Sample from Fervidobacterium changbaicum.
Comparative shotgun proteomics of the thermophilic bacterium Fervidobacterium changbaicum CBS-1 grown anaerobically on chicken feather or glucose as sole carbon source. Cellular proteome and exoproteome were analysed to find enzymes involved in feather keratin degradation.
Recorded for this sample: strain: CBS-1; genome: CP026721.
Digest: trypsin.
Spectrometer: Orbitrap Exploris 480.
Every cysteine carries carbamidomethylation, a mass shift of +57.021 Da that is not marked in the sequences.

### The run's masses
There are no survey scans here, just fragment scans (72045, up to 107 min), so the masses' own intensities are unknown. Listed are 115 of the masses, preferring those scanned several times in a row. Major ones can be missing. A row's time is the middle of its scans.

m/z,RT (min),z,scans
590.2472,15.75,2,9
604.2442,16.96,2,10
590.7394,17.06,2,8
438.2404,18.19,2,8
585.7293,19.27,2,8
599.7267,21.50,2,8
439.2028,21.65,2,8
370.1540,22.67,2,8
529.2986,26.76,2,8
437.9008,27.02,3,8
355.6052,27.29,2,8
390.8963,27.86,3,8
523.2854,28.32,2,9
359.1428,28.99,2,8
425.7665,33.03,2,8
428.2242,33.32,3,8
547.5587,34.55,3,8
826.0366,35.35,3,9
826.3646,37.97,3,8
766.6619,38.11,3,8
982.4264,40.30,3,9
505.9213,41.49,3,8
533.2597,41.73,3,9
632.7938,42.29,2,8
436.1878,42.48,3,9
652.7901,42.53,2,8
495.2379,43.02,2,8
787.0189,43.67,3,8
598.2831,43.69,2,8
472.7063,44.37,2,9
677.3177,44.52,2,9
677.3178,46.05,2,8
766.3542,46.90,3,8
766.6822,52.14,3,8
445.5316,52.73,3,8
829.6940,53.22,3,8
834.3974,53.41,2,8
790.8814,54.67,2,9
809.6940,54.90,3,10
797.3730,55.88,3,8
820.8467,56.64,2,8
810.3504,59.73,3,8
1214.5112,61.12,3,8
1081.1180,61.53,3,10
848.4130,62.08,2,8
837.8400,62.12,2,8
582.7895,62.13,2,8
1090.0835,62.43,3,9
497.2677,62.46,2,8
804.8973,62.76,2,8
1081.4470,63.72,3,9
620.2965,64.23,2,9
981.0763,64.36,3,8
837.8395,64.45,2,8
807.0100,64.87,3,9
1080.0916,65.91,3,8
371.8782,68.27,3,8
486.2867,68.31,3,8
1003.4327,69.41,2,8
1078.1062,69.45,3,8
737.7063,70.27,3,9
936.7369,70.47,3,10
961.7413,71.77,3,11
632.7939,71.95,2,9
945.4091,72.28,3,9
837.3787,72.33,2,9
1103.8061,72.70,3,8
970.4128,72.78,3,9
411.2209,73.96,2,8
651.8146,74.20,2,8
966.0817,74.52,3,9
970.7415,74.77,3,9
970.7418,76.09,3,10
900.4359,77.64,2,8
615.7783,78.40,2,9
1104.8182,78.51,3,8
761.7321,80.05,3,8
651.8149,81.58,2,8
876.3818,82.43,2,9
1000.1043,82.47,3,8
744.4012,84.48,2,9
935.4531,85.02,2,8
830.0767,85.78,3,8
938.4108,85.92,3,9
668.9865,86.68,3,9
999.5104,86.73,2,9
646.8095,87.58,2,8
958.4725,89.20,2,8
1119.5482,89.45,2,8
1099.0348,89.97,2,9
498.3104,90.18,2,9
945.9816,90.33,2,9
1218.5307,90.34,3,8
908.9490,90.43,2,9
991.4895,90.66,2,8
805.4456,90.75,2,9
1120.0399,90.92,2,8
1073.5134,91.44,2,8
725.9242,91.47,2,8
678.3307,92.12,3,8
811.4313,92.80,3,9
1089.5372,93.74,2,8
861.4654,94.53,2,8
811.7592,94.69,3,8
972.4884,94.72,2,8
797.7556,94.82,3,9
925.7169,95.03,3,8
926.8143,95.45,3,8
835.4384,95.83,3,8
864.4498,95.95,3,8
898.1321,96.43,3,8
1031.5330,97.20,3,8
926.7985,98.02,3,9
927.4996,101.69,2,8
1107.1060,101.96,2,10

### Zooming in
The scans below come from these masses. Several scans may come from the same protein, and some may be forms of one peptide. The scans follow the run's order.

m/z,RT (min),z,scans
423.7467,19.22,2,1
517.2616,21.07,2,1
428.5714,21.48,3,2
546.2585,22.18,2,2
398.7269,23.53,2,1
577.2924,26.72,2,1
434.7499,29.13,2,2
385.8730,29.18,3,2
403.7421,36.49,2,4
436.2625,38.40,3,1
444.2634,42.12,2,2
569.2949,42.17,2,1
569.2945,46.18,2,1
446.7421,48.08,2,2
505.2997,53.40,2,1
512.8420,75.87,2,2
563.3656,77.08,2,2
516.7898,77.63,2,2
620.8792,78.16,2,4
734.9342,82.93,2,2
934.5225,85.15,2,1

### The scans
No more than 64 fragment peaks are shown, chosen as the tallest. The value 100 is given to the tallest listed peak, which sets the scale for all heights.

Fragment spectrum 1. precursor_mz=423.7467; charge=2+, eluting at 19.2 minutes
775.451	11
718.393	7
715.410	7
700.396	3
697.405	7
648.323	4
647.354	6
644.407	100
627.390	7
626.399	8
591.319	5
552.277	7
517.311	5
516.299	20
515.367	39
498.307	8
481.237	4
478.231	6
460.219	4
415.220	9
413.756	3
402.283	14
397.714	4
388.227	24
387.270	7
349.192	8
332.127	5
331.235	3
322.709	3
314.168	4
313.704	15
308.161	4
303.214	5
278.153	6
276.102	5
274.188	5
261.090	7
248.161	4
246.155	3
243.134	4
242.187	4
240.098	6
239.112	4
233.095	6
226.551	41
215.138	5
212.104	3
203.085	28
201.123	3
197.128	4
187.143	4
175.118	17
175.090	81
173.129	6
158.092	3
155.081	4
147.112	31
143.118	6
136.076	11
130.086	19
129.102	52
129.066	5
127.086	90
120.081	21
What it could be:
1. AMELVRK [confident]
Source protein: DegV family protein (CBS1_01565, A0ABX5QQB1)
Fragment assignments:
ion	m/z
y(1) +K	147.11
y(2) +R	303.21
y(3) +V	402.28
y(4) +L	515.37
y(5) +E	644.41
y(5)(2+)	322.71
y(6) +M	775.45
y(6)(2+)	388.23
b(2) +AM	203.09
b(3) +E	332.13
y(1)-H2O	129.10
y(1)-NH3	130.09
y(5)-H2O	626.40
y(5)-NH3	627.39
y(5)-H2O(2+)	313.70
a(2)	175.09
int. EL-CO	215.14
int. ME-CO	233.10
int. EL	243.13
int. ME	261.09
int. ELVR	498.31

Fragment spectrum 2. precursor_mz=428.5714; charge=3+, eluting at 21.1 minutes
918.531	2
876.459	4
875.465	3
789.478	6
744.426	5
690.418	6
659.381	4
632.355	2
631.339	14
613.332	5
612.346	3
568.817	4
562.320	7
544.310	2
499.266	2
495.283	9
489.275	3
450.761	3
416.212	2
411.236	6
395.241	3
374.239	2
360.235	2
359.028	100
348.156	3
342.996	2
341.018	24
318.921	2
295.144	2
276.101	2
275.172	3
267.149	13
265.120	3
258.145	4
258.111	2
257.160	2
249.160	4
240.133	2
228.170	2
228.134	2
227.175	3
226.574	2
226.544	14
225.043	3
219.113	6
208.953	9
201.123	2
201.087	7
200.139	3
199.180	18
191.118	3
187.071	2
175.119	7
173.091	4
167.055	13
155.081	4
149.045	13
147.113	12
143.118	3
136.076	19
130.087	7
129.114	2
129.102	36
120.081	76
What it could be:
1. FFAEVKSEAKK [confident]
Source protein: Protein translocase subunit SecE (secE, A0ABX5QRD3)
Fragment assignments:
ion	m/z
y(1) +K	147.11
y(5)	562.32
y(6) +K	690.42
y(7) +V	789.48
y(7)(2+)	395.24
y(8) +E	918.53
y(9)(2+) +A	495.28
y(10)(2+) +F	568.82
b(2) +FF	295.14
y(1)-H2O	129.10
y(1)-NH3	130.09
y(5)-H2O	544.31
y(8)-H2O(2+)	450.76
a(2)	267.15
int. FAE	348.16
int. KSEA	416.21
immonium F	120.08

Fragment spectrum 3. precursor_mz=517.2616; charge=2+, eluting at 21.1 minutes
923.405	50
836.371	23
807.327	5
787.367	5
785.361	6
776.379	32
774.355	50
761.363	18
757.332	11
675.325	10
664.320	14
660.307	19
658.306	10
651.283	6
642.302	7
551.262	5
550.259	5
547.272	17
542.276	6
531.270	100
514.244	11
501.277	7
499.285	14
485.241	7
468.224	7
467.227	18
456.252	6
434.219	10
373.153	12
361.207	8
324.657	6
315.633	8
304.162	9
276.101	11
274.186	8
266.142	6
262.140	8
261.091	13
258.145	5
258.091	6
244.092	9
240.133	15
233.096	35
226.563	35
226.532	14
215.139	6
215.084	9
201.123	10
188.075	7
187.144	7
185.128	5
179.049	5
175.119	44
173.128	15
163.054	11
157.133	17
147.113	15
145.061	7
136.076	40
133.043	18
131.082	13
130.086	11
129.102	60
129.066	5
What it could be:
1. GSLTQADVDK [probable]
Source protein: DegV family protein (CBS1_01565, A0ABX5QQB1)
Fragment assignments:
ion	m/z
y(1) +K	147.11
y(2) +D	262.14
y(3) +V	361.21
y(5) +AD	547.27
y(6) +Q	675.33
y(7) +T	776.38
b(2) +GS	145.06
b(3) +L	258.15
y(1)-H2O	129.10
y(1)-NH3	130.09
y(6)-NH3	658.31
b(3)-H2O	240.13

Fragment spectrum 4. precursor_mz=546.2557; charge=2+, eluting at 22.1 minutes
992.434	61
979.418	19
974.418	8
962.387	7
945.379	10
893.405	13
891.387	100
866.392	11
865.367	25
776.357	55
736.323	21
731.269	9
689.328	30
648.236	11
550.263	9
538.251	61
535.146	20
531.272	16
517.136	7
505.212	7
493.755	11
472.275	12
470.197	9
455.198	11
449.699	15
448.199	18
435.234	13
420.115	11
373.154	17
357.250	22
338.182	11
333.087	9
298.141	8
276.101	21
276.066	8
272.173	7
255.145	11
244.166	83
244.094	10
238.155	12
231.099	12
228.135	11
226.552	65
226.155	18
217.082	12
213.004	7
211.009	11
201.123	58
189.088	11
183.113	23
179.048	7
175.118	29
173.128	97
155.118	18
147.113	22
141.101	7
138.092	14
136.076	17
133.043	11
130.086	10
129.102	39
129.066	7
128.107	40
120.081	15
What it could be:
1. VTDSGCDLPK [confident]
Source protein: DegV family protein (CBS1_01565, A0ABX5QQB1)
Fragment assignments:
ion	m/z
y(1) +K	147.11
y(2) +P	244.17
y(3) +L	357.25
y(4) +D	472.28
y(6) +GC	689.33
y(7) +S	776.36
y(8) +D	891.39
y(9) +T	992.43
b(2) +VT	201.12
y(1)-H2O	129.10
y(1)-NH3	130.09
y(2)-H2O	226.16
y(9)-H2O	974.42
b(2)-H2O	183.11
b(3)-H2O	298.14
a(2)	173.13
int. TD-CO	189.09
int. TD	217.08
int. CD	276.07
int. GCD	333.09
int. DSGC	420.12
immonium C(cam)	133.04

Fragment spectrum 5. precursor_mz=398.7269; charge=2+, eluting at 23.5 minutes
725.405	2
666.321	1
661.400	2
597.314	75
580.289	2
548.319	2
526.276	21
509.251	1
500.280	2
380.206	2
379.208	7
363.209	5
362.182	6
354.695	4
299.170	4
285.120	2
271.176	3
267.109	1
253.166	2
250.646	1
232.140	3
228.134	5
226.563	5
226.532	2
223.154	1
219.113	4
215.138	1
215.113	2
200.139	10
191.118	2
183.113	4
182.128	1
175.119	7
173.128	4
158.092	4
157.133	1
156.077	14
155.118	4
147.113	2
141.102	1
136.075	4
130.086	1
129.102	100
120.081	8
What it could be:
1. AKAFFGR [confident]
Source protein: DegV family protein (CBS1_01565, A0ABX5QQB1)
Fragment assignments:
ion	m/z
y(1) +R	175.12
y(2) +G	232.14
y(3) +F	379.21
y(4) +F	526.28
y(5) +A	597.31
y(6) +K	725.41
y(6)(2+)	363.21
b(2) +AK	200.14
b(3) +A	271.18
y(1)-NH3	158.09
y(2)-NH3	215.11
y(3)-NH3	362.18
y(4)-NH3	509.25
y(5)-NH3	580.29
y(6)-NH3(2+)	354.70
b(2)-H2O	182.13
b(2)-NH3	183.11
b(3)-H2O	253.17
int. AF-CO	191.12
int. AF	219.11
immonium F	120.08

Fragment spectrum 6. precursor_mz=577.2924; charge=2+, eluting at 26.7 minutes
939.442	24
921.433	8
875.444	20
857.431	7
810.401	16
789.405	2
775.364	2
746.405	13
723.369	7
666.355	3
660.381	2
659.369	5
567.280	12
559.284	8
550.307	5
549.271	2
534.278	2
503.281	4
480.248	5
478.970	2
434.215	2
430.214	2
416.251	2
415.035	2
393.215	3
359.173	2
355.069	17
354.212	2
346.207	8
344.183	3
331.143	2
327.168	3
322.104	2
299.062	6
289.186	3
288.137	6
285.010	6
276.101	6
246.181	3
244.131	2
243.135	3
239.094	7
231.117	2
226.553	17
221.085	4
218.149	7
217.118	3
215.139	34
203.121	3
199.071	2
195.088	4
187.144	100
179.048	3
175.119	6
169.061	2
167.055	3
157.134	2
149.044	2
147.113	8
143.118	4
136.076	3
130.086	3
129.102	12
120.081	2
What it could be:
1. TLESGVSSM(+15.99)VK [confident]
Source protein: DegV family protein (CBS1_01565, A0ABX5QQB1)
Fragment assignments:
ion	m/z
y(1) +K	147.11
y(2) +V	246.18
y(3) +M(+15.99)	393.22
y(4) +S	480.25
y(5) +S	567.28
y(6) +V	666.36
y(7) +G	723.37
y(8) +S	810.40
y(9) +E	939.44
b(2) +TL	215.14
b(3) +E	344.18
y(1)-H2O	129.10
y(1)-NH3	130.09
y(4)-CH4SO	416.25
y(5)-CH4SO	503.28
y(5)-H2O	549.27
y(7)-CH4SO	659.37
y(8)-CH4SO	746.41
y(9)-CH4SO	875.44
y(9)-H2O	921.43
a(2)	187.14
int. LE	243.14
int. SGV	244.13
int. SSM(+15.99)	322.10

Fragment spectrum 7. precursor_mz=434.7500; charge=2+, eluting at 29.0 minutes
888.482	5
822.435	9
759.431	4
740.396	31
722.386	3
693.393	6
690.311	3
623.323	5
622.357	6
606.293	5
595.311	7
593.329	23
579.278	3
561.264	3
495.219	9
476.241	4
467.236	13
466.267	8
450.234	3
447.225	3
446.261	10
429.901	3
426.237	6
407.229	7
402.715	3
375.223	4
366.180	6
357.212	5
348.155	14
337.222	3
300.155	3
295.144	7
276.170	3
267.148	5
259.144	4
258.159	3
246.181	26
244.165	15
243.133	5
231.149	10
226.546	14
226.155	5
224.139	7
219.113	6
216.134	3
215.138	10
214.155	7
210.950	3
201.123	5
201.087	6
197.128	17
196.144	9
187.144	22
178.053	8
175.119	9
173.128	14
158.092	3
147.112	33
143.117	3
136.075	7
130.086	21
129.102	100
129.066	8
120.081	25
What it could be:
1. KFFAEVK [confident]
Source protein: Protein translocase subunit SecE (secE, A0ABX5QRD3)
Fragment assignments:
ion	m/z
y(1) +K	147.11
y(2) +V	246.18
y(3) +E	375.22
y(4) +A	446.26
y(5) +F	593.33
y(6) +F	740.40
b(2) +KF	276.17
b(5) +FAE	623.32
b(6) +V	722.39
y(1)-H2O	129.10
y(1)-NH3	130.09
y(3)-H2O	357.21
b(2)-H2O	258.16
b(2)-NH3	259.14
b(5)-NH3	606.29
p-NH3(2+)	426.24
int. AEV	300.16
int. FAE	348.16
int. FFA	366.18
int. FAEV	447.23
immonium F	120.08

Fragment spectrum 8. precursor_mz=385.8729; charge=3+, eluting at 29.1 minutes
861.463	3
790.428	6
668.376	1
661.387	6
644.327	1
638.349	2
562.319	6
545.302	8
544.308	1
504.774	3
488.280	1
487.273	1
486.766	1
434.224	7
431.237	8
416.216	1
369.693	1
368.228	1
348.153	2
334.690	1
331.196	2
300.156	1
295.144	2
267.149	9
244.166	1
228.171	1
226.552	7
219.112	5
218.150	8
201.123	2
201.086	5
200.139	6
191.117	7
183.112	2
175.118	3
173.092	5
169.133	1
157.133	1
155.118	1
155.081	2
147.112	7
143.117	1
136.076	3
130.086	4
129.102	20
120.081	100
Relative to scan 2, the neutral mass is about 128.10 Da lighter. Shared peaks include scan 2's b(2) and y(1). Shifted by that mass, divided by the ion's charge: that scan's y(5) to 434.22 (y(4) here), y(6) to 562.32 (y(5) here), y(7) to 661.39 (y(6) here), y(7)(2+) to 331.20 (y(6)(2+) here), y(8) to 790.43 (y(7) here).
What it could be:
1. FFAEVKSEAK [confident]
Source protein: Protein translocase subunit SecE (secE, A0ABX5QRD3)
Fragment assignments:
ion	m/z
y(1) +K	147.11
y(2) +A	218.15
y(4) +SE	434.22
y(5) +K	562.32
y(6) +V	661.39
y(6)(2+)	331.20
y(7) +E	790.43
y(8) +A	861.46
y(8)(2+)	431.24
y(9)(2+) +F	504.77
b(2) +FF	295.14
y(1)-H2O	129.10
y(1)-NH3	130.09
y(2)-H2O	200.14
y(2)-NH3	201.12
y(4)-H2O	416.22
y(5)-H2O	544.31
a(2)	267.15
int. AE-CO	173.09
int. FA-CO	191.12
int. AE	201.09
int. FA	219.11
int. VK	228.17
int. AEV	300.16
int. FAE	348.15
immonium F	120.08

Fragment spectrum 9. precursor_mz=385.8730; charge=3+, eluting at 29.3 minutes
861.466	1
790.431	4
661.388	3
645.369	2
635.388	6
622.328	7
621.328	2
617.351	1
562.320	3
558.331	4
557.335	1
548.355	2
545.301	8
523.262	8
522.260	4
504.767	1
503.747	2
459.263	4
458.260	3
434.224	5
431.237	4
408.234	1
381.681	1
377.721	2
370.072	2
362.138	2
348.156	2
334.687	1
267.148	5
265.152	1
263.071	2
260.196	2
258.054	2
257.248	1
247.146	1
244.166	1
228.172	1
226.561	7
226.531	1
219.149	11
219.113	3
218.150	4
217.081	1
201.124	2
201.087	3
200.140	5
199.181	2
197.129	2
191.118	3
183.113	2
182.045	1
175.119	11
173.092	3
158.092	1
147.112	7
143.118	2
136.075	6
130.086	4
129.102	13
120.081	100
The same precursor as scan 8 and at about the same time. Shared peaks include scan 8's y(2), y(4), y(5), y(6), y(7), y(8), y(8)(2+) and y(9)(2+).
What it could be:
1. FFAEVKSEAK [confident]
Source protein: Protein translocase subunit SecE (secE, A0ABX5QRD3)
Fragment assignments:
ion	m/z
y(1) +K	147.11
y(2) +A	218.15
y(4) +SE	434.22
y(5) +K	562.32
y(6) +V	661.39
y(7) +E	790.43
y(8) +A	861.47
y(8)(2+)	431.24
y(9)(2+) +F	504.77
y(1)-H2O	129.10
y(1)-NH3	130.09
y(2)-H2O	200.14
y(2)-NH3	201.12
a(2)	267.15
int. AE-CO	173.09
int. FA-CO	191.12
int. AE	201.09
int. SE	217.08
int. FA	219.11
int. VK	228.17
int. FAE	348.16
immonium F	120.08

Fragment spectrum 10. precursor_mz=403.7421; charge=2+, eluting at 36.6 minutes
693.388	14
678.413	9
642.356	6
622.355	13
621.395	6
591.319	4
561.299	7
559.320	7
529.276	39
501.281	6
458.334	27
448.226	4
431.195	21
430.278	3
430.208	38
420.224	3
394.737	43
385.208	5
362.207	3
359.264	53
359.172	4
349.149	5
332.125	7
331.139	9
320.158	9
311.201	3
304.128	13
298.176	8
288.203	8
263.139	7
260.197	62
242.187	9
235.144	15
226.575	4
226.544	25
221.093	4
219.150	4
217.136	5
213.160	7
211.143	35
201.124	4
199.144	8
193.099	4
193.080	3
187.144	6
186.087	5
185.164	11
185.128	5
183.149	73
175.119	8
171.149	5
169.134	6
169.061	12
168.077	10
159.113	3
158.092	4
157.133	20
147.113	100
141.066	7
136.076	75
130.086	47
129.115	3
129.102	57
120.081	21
What it could be:
1. QGYVVLK [confident]
Source protein: DegV family protein (CBS1_01565, A0ABX5QQB1)
Fragment assignments:
ion	m/z
y(1) +K	147.11
y(2) +L	260.20
y(3) +V	359.26
y(4) +V	458.33
y(5) +Y	621.40
y(5)(2+)	311.20
y(6) +G	678.41
b(2) +QG	186.09
b(3) +Y	349.15
y(1)-H2O	129.10
y(1)-NH3	130.09
y(2)-H2O	242.19
b(2)-H2O	168.08
b(2)-NH3	169.06
b(3)-H2O	331.14
b(3)-NH3	332.13
b(4)-H2O	430.21
b(4)-NH3	431.20
b(5)-H2O	529.28
b(6)-H2O	642.36
a(2)	158.09
p-H2O(2+)	394.74
int. VV-CO	171.15
int. VL-CO	185.16
int. VV	199.14
int. VL	213.16
int. GY	221.09
int. YV-CO	235.14
int. YV	263.14
int. GYV	320.16
int. YVV	362.21
immonium Y	136.08

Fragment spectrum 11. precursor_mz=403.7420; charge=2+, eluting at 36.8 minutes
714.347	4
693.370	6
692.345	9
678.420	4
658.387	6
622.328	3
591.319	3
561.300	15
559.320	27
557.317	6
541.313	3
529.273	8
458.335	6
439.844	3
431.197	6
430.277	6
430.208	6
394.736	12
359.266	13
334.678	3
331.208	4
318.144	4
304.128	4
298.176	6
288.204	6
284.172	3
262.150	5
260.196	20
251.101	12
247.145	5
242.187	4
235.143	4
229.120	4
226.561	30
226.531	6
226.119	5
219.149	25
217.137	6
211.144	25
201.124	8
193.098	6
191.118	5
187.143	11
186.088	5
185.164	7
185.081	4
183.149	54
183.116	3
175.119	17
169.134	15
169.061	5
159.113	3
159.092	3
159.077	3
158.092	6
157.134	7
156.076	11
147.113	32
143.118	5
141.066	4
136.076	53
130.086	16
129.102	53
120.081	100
Same precursor as scan 10 and at about the same time. The peaks in common include that scan's b(2), y(1), y(2), y(3), y(4) and y(6).
What it could be:
1. QGYVVLK [confident]
Source protein: DegV family protein (CBS1_01565, A0ABX5QQB1)
Fragment assignments:
ion	m/z
y(1) +K	147.11
y(2) +L	260.20
y(3) +V	359.27
y(4) +V	458.34
y(6) +GY	678.42
b(2) +QG	186.09
y(1)-H2O	129.10
y(1)-NH3	130.09
y(2)-H2O	242.19
b(2)-NH3	169.06
b(4)-H2O	430.21
b(4)-NH3	431.20
b(5)-H2O	529.27
a(2)	158.09
p-H2O(2+)	394.74
immonium Y	136.08

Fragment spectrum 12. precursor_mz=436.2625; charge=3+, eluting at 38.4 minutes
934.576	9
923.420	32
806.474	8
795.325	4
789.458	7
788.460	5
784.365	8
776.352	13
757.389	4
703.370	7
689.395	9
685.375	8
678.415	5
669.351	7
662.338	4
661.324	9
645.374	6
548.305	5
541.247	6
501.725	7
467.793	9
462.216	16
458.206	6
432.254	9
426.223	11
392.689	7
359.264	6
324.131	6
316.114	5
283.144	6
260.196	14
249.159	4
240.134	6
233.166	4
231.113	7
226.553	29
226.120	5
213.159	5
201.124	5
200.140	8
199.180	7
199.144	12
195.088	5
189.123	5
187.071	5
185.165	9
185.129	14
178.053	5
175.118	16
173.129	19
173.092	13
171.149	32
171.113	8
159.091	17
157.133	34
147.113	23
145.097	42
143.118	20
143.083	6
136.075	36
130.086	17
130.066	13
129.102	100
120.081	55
Relative to scan 10, the neutral mass is about 500.30 Da heavier. The peaks in common include that scan's y(1), y(2), y(3) and y(6).
What it could be:
1. TASIKQGYVVLK [confident]
Source protein: DegV family protein (CBS1_01565, A0ABX5QQB1)
Fragment assignments:
ion	m/z
y(1) +K	147.11
y(2) +L	260.20
y(3) +V	359.26
y(6) +GYV	678.42
y(7) +Q	806.47
y(8) +K	934.58
y(8)(2+)	467.79
b(2) +TA	173.09
y(1)-H2O	129.10
y(1)-NH3	130.09
y(7)-NH3	789.46
b(7)-NH3	669.35
a(2)	145.10
immonium Y	136.08
Probable second peptide in the scan: VVAIFDNDREK/3 at m/z 435.90, with b(2) 199.14, y(3) 432.25, y(5) 661.32, y(6) 776.35, y(7) 923.42

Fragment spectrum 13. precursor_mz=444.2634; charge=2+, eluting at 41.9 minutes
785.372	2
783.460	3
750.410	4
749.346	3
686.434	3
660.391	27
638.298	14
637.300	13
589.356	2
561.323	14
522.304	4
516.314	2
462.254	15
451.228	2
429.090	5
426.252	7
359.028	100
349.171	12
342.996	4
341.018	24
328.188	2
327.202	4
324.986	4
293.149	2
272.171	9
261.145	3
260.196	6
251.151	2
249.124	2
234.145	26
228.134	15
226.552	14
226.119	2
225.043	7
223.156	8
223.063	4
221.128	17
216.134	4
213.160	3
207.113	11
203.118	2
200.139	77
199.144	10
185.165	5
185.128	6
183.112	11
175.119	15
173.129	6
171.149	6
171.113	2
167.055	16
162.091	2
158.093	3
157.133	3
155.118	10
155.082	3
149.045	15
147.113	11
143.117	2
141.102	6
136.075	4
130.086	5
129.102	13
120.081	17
What it could be:
1. NIVVLDSK [confident]
Source protein: DegV family protein (CBS1_01565, A0ABX5QQB1)
Fragment assignments:
ion	m/z
y(1) +K	147.11
y(2) +S	234.15
y(3) +D	349.17
y(4) +L	462.25
y(5) +V	561.32
y(6) +V	660.39
b(2) +NI	228.13
b(3) +V	327.20
y(1)-H2O	129.10
y(1)-NH3	130.09
y(2)-H2O	216.13
a(2)	200.14
int. VLD	328.19

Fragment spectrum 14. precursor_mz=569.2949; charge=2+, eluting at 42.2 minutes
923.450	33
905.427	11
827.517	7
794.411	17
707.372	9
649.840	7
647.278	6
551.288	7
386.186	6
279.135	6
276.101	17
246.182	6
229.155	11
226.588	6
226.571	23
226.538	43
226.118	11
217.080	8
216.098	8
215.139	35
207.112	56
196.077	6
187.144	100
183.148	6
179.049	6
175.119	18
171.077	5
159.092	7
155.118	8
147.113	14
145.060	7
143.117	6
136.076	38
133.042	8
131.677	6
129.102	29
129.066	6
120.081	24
Against scan 6, the neutral mass is about 16.00 Da lighter. Recurring here: scan 6's b(2), y(1) and y(2). Shifted by that mass: scan 6's y(5) to 551.29, y(7) to 707.37, y(8) to 794.41, y(9) to 923.45.
What it could be:
1. TLESGVSSMVK [confident]
Source protein: DegV family protein (CBS1_01565, A0ABX5QQB1)
Fragment assignments:
ion	m/z
y(1) +K	147.11
y(2) +V	246.18
y(5) +SSM	551.29
y(7) +GV	707.37
y(8) +S	794.41
y(9) +E	923.45
b(2) +TL	215.14
y(1)-H2O	129.10
y(2)-NH3	229.16
y(9)-H2O	905.43
a(2)	187.14

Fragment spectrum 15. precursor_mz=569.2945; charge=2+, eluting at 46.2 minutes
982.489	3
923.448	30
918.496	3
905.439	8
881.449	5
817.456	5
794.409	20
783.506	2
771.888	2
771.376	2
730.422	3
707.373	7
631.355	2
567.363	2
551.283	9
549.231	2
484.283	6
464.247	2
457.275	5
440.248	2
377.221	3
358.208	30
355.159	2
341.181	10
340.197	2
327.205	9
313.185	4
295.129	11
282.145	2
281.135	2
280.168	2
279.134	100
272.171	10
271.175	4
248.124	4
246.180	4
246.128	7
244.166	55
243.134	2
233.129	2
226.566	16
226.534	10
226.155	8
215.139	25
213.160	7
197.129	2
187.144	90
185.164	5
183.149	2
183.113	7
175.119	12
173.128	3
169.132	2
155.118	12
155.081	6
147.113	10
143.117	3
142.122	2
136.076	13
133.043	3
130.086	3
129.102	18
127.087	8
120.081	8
Same precursor as scan 14, but 4 min later. Shared peaks include scan 14's b(2), y(1), y(2), y(5), y(7), y(8) and y(9).
What it could be:
1. TLESGVSSMVK [confident]
Source protein: DegV family protein (CBS1_01565, A0ABX5QQB1)
Fragment assignments:
ion	m/z
y(1) +K	147.11
y(2) +V	246.18
y(3) +M	377.22
y(4) +S	464.25
y(5) +S	551.28
y(7) +GV	707.37
y(8) +S	794.41
y(9) +E	923.45
b(2) +TL	215.14
y(1)-H2O	129.10
y(1)-NH3	130.09
y(9)-H2O	905.44
b(2)-H2O	197.13
a(2)	187.14

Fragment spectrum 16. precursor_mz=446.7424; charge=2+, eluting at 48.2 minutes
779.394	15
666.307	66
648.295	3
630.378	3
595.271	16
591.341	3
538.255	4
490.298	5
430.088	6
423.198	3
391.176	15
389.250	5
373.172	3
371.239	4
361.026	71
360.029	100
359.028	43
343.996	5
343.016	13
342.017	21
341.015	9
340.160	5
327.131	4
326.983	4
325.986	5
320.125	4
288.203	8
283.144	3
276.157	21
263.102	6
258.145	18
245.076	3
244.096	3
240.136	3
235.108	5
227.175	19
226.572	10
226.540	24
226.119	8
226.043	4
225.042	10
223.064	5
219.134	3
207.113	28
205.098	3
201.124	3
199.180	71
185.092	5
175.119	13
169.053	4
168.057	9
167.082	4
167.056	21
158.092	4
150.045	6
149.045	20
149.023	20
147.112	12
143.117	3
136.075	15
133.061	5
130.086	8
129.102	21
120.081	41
What it could be:
1. LLAGFDEK [confident]
Source protein: DegV family protein (CBS1_01565, A0ABX5QQB1)
Fragment assignments:
ion	m/z
y(1) +K	147.11
y(2) +E	276.16
y(3) +D	391.18
y(4) +F	538.26
y(5) +G	595.27
y(6) +A	666.31
y(7) +L	779.39
b(2) +LL	227.18
y(1)-H2O	129.10
y(1)-NH3	130.09
y(2)-H2O	258.15
y(3)-H2O	373.17
y(6)-H2O	648.30
a(2)	199.18
int. GFD	320.13
immonium F	120.08

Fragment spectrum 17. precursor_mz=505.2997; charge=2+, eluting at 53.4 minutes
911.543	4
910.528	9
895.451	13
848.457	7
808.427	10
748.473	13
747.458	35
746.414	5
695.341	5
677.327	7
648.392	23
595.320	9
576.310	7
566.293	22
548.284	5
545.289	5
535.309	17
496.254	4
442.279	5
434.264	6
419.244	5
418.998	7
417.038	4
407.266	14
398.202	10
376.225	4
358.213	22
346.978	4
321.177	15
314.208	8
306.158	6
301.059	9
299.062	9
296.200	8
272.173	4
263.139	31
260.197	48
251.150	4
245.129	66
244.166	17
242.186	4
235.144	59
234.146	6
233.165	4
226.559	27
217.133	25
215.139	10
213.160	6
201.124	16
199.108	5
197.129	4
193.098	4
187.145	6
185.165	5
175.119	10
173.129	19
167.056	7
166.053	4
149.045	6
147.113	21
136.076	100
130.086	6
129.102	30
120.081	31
What it could be:
1. VYVITISSK [confident]
Source protein: DegV family protein (CBS1_01565, A0ABX5QQB1)
Fragment assignments:
ion	m/z
y(1) +K	147.11
y(2) +S	234.15
y(3) +S	321.18
y(4) +I	434.26
y(5) +T	535.31
y(6) +I	648.39
y(7) +V	747.46
y(8) +Y	910.53
b(2) +VY	263.14
y(1)-H2O	129.10
y(1)-NH3	130.09
b(2)-H2O	245.13
a(2)	235.14
int. IS-CO	173.13
int. VI-CO	185.17
int. IT-CO	187.15
int. IT-H2O	197.13
int. IS	201.12
int. VI	213.16
int. IT	215.14
int. VIT-H2O	296.20
int. VIT	314.21
int. YVI	376.23
immonium Y	136.08

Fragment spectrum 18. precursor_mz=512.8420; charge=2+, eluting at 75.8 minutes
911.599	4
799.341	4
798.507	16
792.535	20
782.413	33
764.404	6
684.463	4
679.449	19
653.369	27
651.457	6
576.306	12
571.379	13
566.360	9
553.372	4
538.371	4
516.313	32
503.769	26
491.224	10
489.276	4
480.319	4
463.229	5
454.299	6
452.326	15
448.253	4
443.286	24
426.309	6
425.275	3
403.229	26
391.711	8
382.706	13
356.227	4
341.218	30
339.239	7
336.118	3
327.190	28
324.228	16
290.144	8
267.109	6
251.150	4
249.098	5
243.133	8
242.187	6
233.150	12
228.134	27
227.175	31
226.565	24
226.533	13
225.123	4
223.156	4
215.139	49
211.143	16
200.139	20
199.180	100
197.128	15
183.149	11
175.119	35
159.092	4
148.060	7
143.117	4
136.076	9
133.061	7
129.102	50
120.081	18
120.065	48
What it could be:
1. LLNIKPILT [confident]
Source protein: DegV family protein (CBS1_01565, A0ABX5QQB1)
Fragment assignments:
ion	m/z
y(1) +T	120.07
y(2) +L	233.15
y(4) +PI	443.29
y(5) +K	571.38
y(6) +I	684.46
y(7) +N	798.51
y(8) +L	911.60
b(2) +LL	227.18
b(3) +N	341.22
b(4) +I	454.30
b(6) +KP	679.45
b(7) +I	792.54
y(2)-H2O	215.14
y(4)-H2O	425.28
y(5)-H2O	553.37
a(2)	199.18
a(4)	426.31
a(6)	651.46
int. PIL	324.23
int. IKP	339.24
int. NIK	356.23

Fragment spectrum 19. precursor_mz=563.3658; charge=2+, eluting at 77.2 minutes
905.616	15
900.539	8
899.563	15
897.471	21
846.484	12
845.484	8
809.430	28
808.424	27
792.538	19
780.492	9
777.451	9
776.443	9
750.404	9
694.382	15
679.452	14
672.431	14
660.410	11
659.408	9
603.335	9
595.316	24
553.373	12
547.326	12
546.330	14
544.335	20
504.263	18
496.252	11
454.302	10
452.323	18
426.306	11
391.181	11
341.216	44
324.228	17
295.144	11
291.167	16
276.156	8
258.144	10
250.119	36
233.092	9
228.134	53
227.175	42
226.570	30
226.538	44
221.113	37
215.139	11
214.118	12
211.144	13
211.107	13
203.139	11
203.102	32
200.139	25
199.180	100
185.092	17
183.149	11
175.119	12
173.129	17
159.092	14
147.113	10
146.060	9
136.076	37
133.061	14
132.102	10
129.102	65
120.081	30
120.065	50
Relative to scan 18, the neutral mass is about 101.05 Da heavier. Shared peaks include that scan's b(2), b(3), b(4), b(6), b(7) and y(1). Moved by the same mass: that scan's y(4) to 544.34 (y(5) here), y(5) to 672.43 (y(6) here), y(7) to 899.56 (y(8) here).
What it could be:
1. LLNIKPILTT [confident]
Source protein: DegV family protein (CBS1_01565, A0ABX5QQB1)
Fragment assignments:
ion	m/z
y(1) +T	120.07
y(2) +T	221.11
y(5) +PIL	544.34
y(6) +K	672.43
y(8) +NI	899.56
b(2) +LL	227.18
b(3) +N	341.22
b(4) +I	454.30
b(6) +KP	679.45
b(7) +I	792.54
b(8) +L	905.62
y(2)-H2O	203.10
a(2)	199.18
a(4)	426.31
int. PIL	324.23
int. IKPI	452.32

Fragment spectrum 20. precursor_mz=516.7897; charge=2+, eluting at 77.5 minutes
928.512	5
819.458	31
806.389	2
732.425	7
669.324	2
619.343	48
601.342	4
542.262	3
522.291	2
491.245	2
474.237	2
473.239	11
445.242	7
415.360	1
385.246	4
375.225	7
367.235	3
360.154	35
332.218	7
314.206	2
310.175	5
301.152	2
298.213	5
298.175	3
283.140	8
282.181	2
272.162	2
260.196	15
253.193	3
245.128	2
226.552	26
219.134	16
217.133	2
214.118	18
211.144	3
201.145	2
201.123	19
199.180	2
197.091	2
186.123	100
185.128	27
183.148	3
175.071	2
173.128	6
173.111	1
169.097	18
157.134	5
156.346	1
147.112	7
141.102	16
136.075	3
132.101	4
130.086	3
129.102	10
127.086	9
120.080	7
What it could be:
1. NVSLPFDLK [confident]
Source protein: DegV family protein (CBS1_01565, A0ABX5QQB1)
Fragment assignments:
ion	m/z
y(1) +K	147.11
y(2) +L	260.20
y(3) +D	375.23
y(4) +F	522.29
y(5) +P	619.34
y(5)(2+)	310.18
y(6) +L	732.43
y(7) +S	819.46
b(2) +NV	214.12
b(3) +S	301.15
y(1)-H2O	129.10
y(1)-NH3	130.09
b(2)-NH3	197.09
b(3)-H2O	283.14
a(2)	186.12
int. SL-CO	173.13
int. LP-CO	183.15
int. SL	201.12
int. LP	211.14
int. PF-CO	217.13
int. PF	245.13
int. SLP	298.18
int. PFD	360.15
int. SLPF	445.24
int. LPFD	473.24
immonium F	120.08

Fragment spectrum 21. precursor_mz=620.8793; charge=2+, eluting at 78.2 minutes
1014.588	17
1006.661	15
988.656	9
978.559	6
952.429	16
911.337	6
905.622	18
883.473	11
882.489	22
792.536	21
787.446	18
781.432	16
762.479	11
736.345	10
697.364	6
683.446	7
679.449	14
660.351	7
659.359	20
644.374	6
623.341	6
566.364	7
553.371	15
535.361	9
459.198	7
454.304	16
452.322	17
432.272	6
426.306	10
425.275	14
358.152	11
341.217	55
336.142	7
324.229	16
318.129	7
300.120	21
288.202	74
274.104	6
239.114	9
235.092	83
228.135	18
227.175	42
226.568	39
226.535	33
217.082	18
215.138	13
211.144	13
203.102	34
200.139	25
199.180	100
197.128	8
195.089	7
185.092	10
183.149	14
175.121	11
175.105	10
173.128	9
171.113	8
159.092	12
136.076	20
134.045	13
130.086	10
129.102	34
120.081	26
Compared with scan 19, this peptide measures about 115.03 Da heavier. The peaks in common include scan 19's b(2), b(3), b(4), b(6), b(7) and b(8). Shifted by that mass: that scan's y(1) to 235.09 (y(2) here), y(2) to 336.14 (y(3) here), y(5) to 659.36 (y(6) here), y(6) to 787.45 (y(7) here), y(8) to 1014.59 (y(9) here).
What it could be:
1. LLNIKPILTTD [confident]
Source protein: DegV family protein (CBS1_01565, A0ABX5QQB1)
Fragment assignments:
ion	m/z
y(1) +D	134.05
y(2) +T	235.09
y(3) +T	336.14
y(6) +PIL	659.36
y(7) +K	787.45
y(9) +NI	1014.59
b(2) +LL	227.18
b(3) +N	341.22
b(4) +I	454.30
b(6) +KP	679.45
b(7) +I	792.54
b(8) +L	905.62
b(9) +T	1006.66
y(2)-H2O	217.08
y(3)-H2O	318.13
b(9)-H2O	988.66
a(2)	199.18
a(4)	426.31
int. PI-CO	183.15
int. TT-H2O	185.09
int. LT-H2O	197.13
int. LN-CO	200.14
int. TT	203.10
int. PI	211.14
int. LT	215.14
int. LN	228.14
int. PIL	324.23
int. PILT	425.28
int. IKPI	452.32

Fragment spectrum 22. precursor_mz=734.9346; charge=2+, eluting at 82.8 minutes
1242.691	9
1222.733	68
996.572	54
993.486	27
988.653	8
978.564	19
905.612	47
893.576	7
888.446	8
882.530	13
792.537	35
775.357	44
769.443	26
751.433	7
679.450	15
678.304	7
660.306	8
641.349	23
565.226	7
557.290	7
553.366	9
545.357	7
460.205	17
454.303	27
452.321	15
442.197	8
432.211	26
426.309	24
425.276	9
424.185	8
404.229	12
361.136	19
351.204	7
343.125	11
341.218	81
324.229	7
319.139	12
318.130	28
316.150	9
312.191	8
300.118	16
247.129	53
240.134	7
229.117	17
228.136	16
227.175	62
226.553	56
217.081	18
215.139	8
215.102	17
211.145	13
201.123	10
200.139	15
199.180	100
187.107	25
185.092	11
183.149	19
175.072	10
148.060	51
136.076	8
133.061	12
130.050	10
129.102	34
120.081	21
Compared with scan 21, this peptide measures about 228.11 Da heavier. The peaks in common include that scan's b(2), b(3), b(4), b(6), b(7) and b(8). Moved by the same mass: that scan's y(9) to 1242.69 (y(11) here).
What it could be:
1. LLNIKPILTTDVE [confident]
Source protein: DegV family protein (CBS1_01565, A0ABX5QQB1)
Fragment assignments:
ion	m/z
y(1) +E	148.06
y(2) +V	247.13
y(11)	1242.69
b(2) +LL	227.18
b(3) +N	341.22
b(4) +I	454.30
b(6) +KP	679.45
b(7) +I	792.54
b(8) +L	905.61
b(11) +TTD	1222.73
y(1)-H2O	130.05
y(2)-H2O	229.12
b(9)-H2O	988.65
b(10)-H2O(2+)	545.36
a(2)	199.18
a(4)	426.31
int. PI-CO	183.15
int. DV-CO	187.11
int. LN-CO	200.14
int. PI	211.15
int. DV	215.10
int. LT	215.14
int. TD	217.08
int. LN	228.14
int. TTD-H2O	300.12
int. TDV	316.15
int. TTD	318.13
int. PIL	324.23
int. PILT	425.28
int. IKPI	452.32
int. PILTTD	641.35

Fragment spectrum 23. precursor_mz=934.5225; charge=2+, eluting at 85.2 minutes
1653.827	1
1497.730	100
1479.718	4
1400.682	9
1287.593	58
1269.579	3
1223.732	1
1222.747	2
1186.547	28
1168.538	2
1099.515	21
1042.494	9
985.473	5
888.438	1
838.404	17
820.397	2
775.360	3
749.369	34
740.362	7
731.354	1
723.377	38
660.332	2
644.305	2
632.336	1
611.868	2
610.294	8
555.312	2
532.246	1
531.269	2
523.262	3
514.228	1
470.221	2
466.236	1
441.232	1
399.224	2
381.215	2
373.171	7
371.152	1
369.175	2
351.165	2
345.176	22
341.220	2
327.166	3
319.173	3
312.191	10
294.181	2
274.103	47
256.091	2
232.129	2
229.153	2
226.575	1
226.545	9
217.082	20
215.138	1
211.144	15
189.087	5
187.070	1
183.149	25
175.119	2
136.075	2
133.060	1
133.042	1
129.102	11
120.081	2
What it could be: unassigned

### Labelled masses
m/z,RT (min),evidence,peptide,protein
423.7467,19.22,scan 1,AMELVRK,DegV family protein (A0ABX5QQB1)
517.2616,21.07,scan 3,GSLTQADVDK,DegV family protein (A0ABX5QQB1)
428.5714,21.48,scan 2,FFAEVKSEAKK,secE
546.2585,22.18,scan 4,VTDSGCDLPK,DegV family protein (A0ABX5QQB1)
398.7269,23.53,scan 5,AKAFFGR,DegV family protein (A0ABX5QQB1)
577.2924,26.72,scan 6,TLESGVSSM(+15.99)VK,DegV family protein (A0ABX5QQB1)
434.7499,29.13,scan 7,KFFAEVK,secE
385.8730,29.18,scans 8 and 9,FFAEVKSEAK,secE
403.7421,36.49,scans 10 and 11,QGYVVLK,DegV family protein (A0ABX5QQB1)
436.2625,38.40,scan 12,TASIKQGYVVLK,DegV family protein (A0ABX5QQB1)
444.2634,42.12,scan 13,NIVVLDSK,DegV family protein (A0ABX5QQB1)
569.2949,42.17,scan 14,TLESGVSSMVK,DegV family protein (A0ABX5QQB1)
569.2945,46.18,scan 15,TLESGVSSMVK,DegV family protein (A0ABX5QQB1)
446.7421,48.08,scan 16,LLAGFDEK,DegV family protein (A0ABX5QQB1)
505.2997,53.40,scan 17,VYVITISSK,DegV family protein (A0ABX5QQB1)
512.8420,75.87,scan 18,LLNIKPILT,DegV family protein (A0ABX5QQB1)
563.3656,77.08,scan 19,LLNIKPILTT,DegV family protein (A0ABX5QQB1)
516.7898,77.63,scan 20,NVSLPFDLK,DegV family protein (A0ABX5QQB1)
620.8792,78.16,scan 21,LLNIKPILTTD,DegV family protein (A0ABX5QQB1)
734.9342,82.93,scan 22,LLNIKPILTTDVE,DegV family protein (A0ABX5QQB1)
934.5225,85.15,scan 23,unknown,-

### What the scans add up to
- Scans 1, 3, 4, 5, 6, 10, 11, 12, 13, 14, 15, 16, 17, 18, 19, 20, 21 and 22: 15 peptides of DegV family protein (CBS1_01565, A0ABX5QQB1). These scans cover residues 5-23, 81-89, 108-134, 136-145, 171-190, 201-211 and 244-251 of its 282 residues.
- Scans 2, 7, 8 and 9: 3 peptides of Protein translocase subunit SecE (secE, A0ABX5QRD3). These scans cover residues 6-17 of its 62 residues.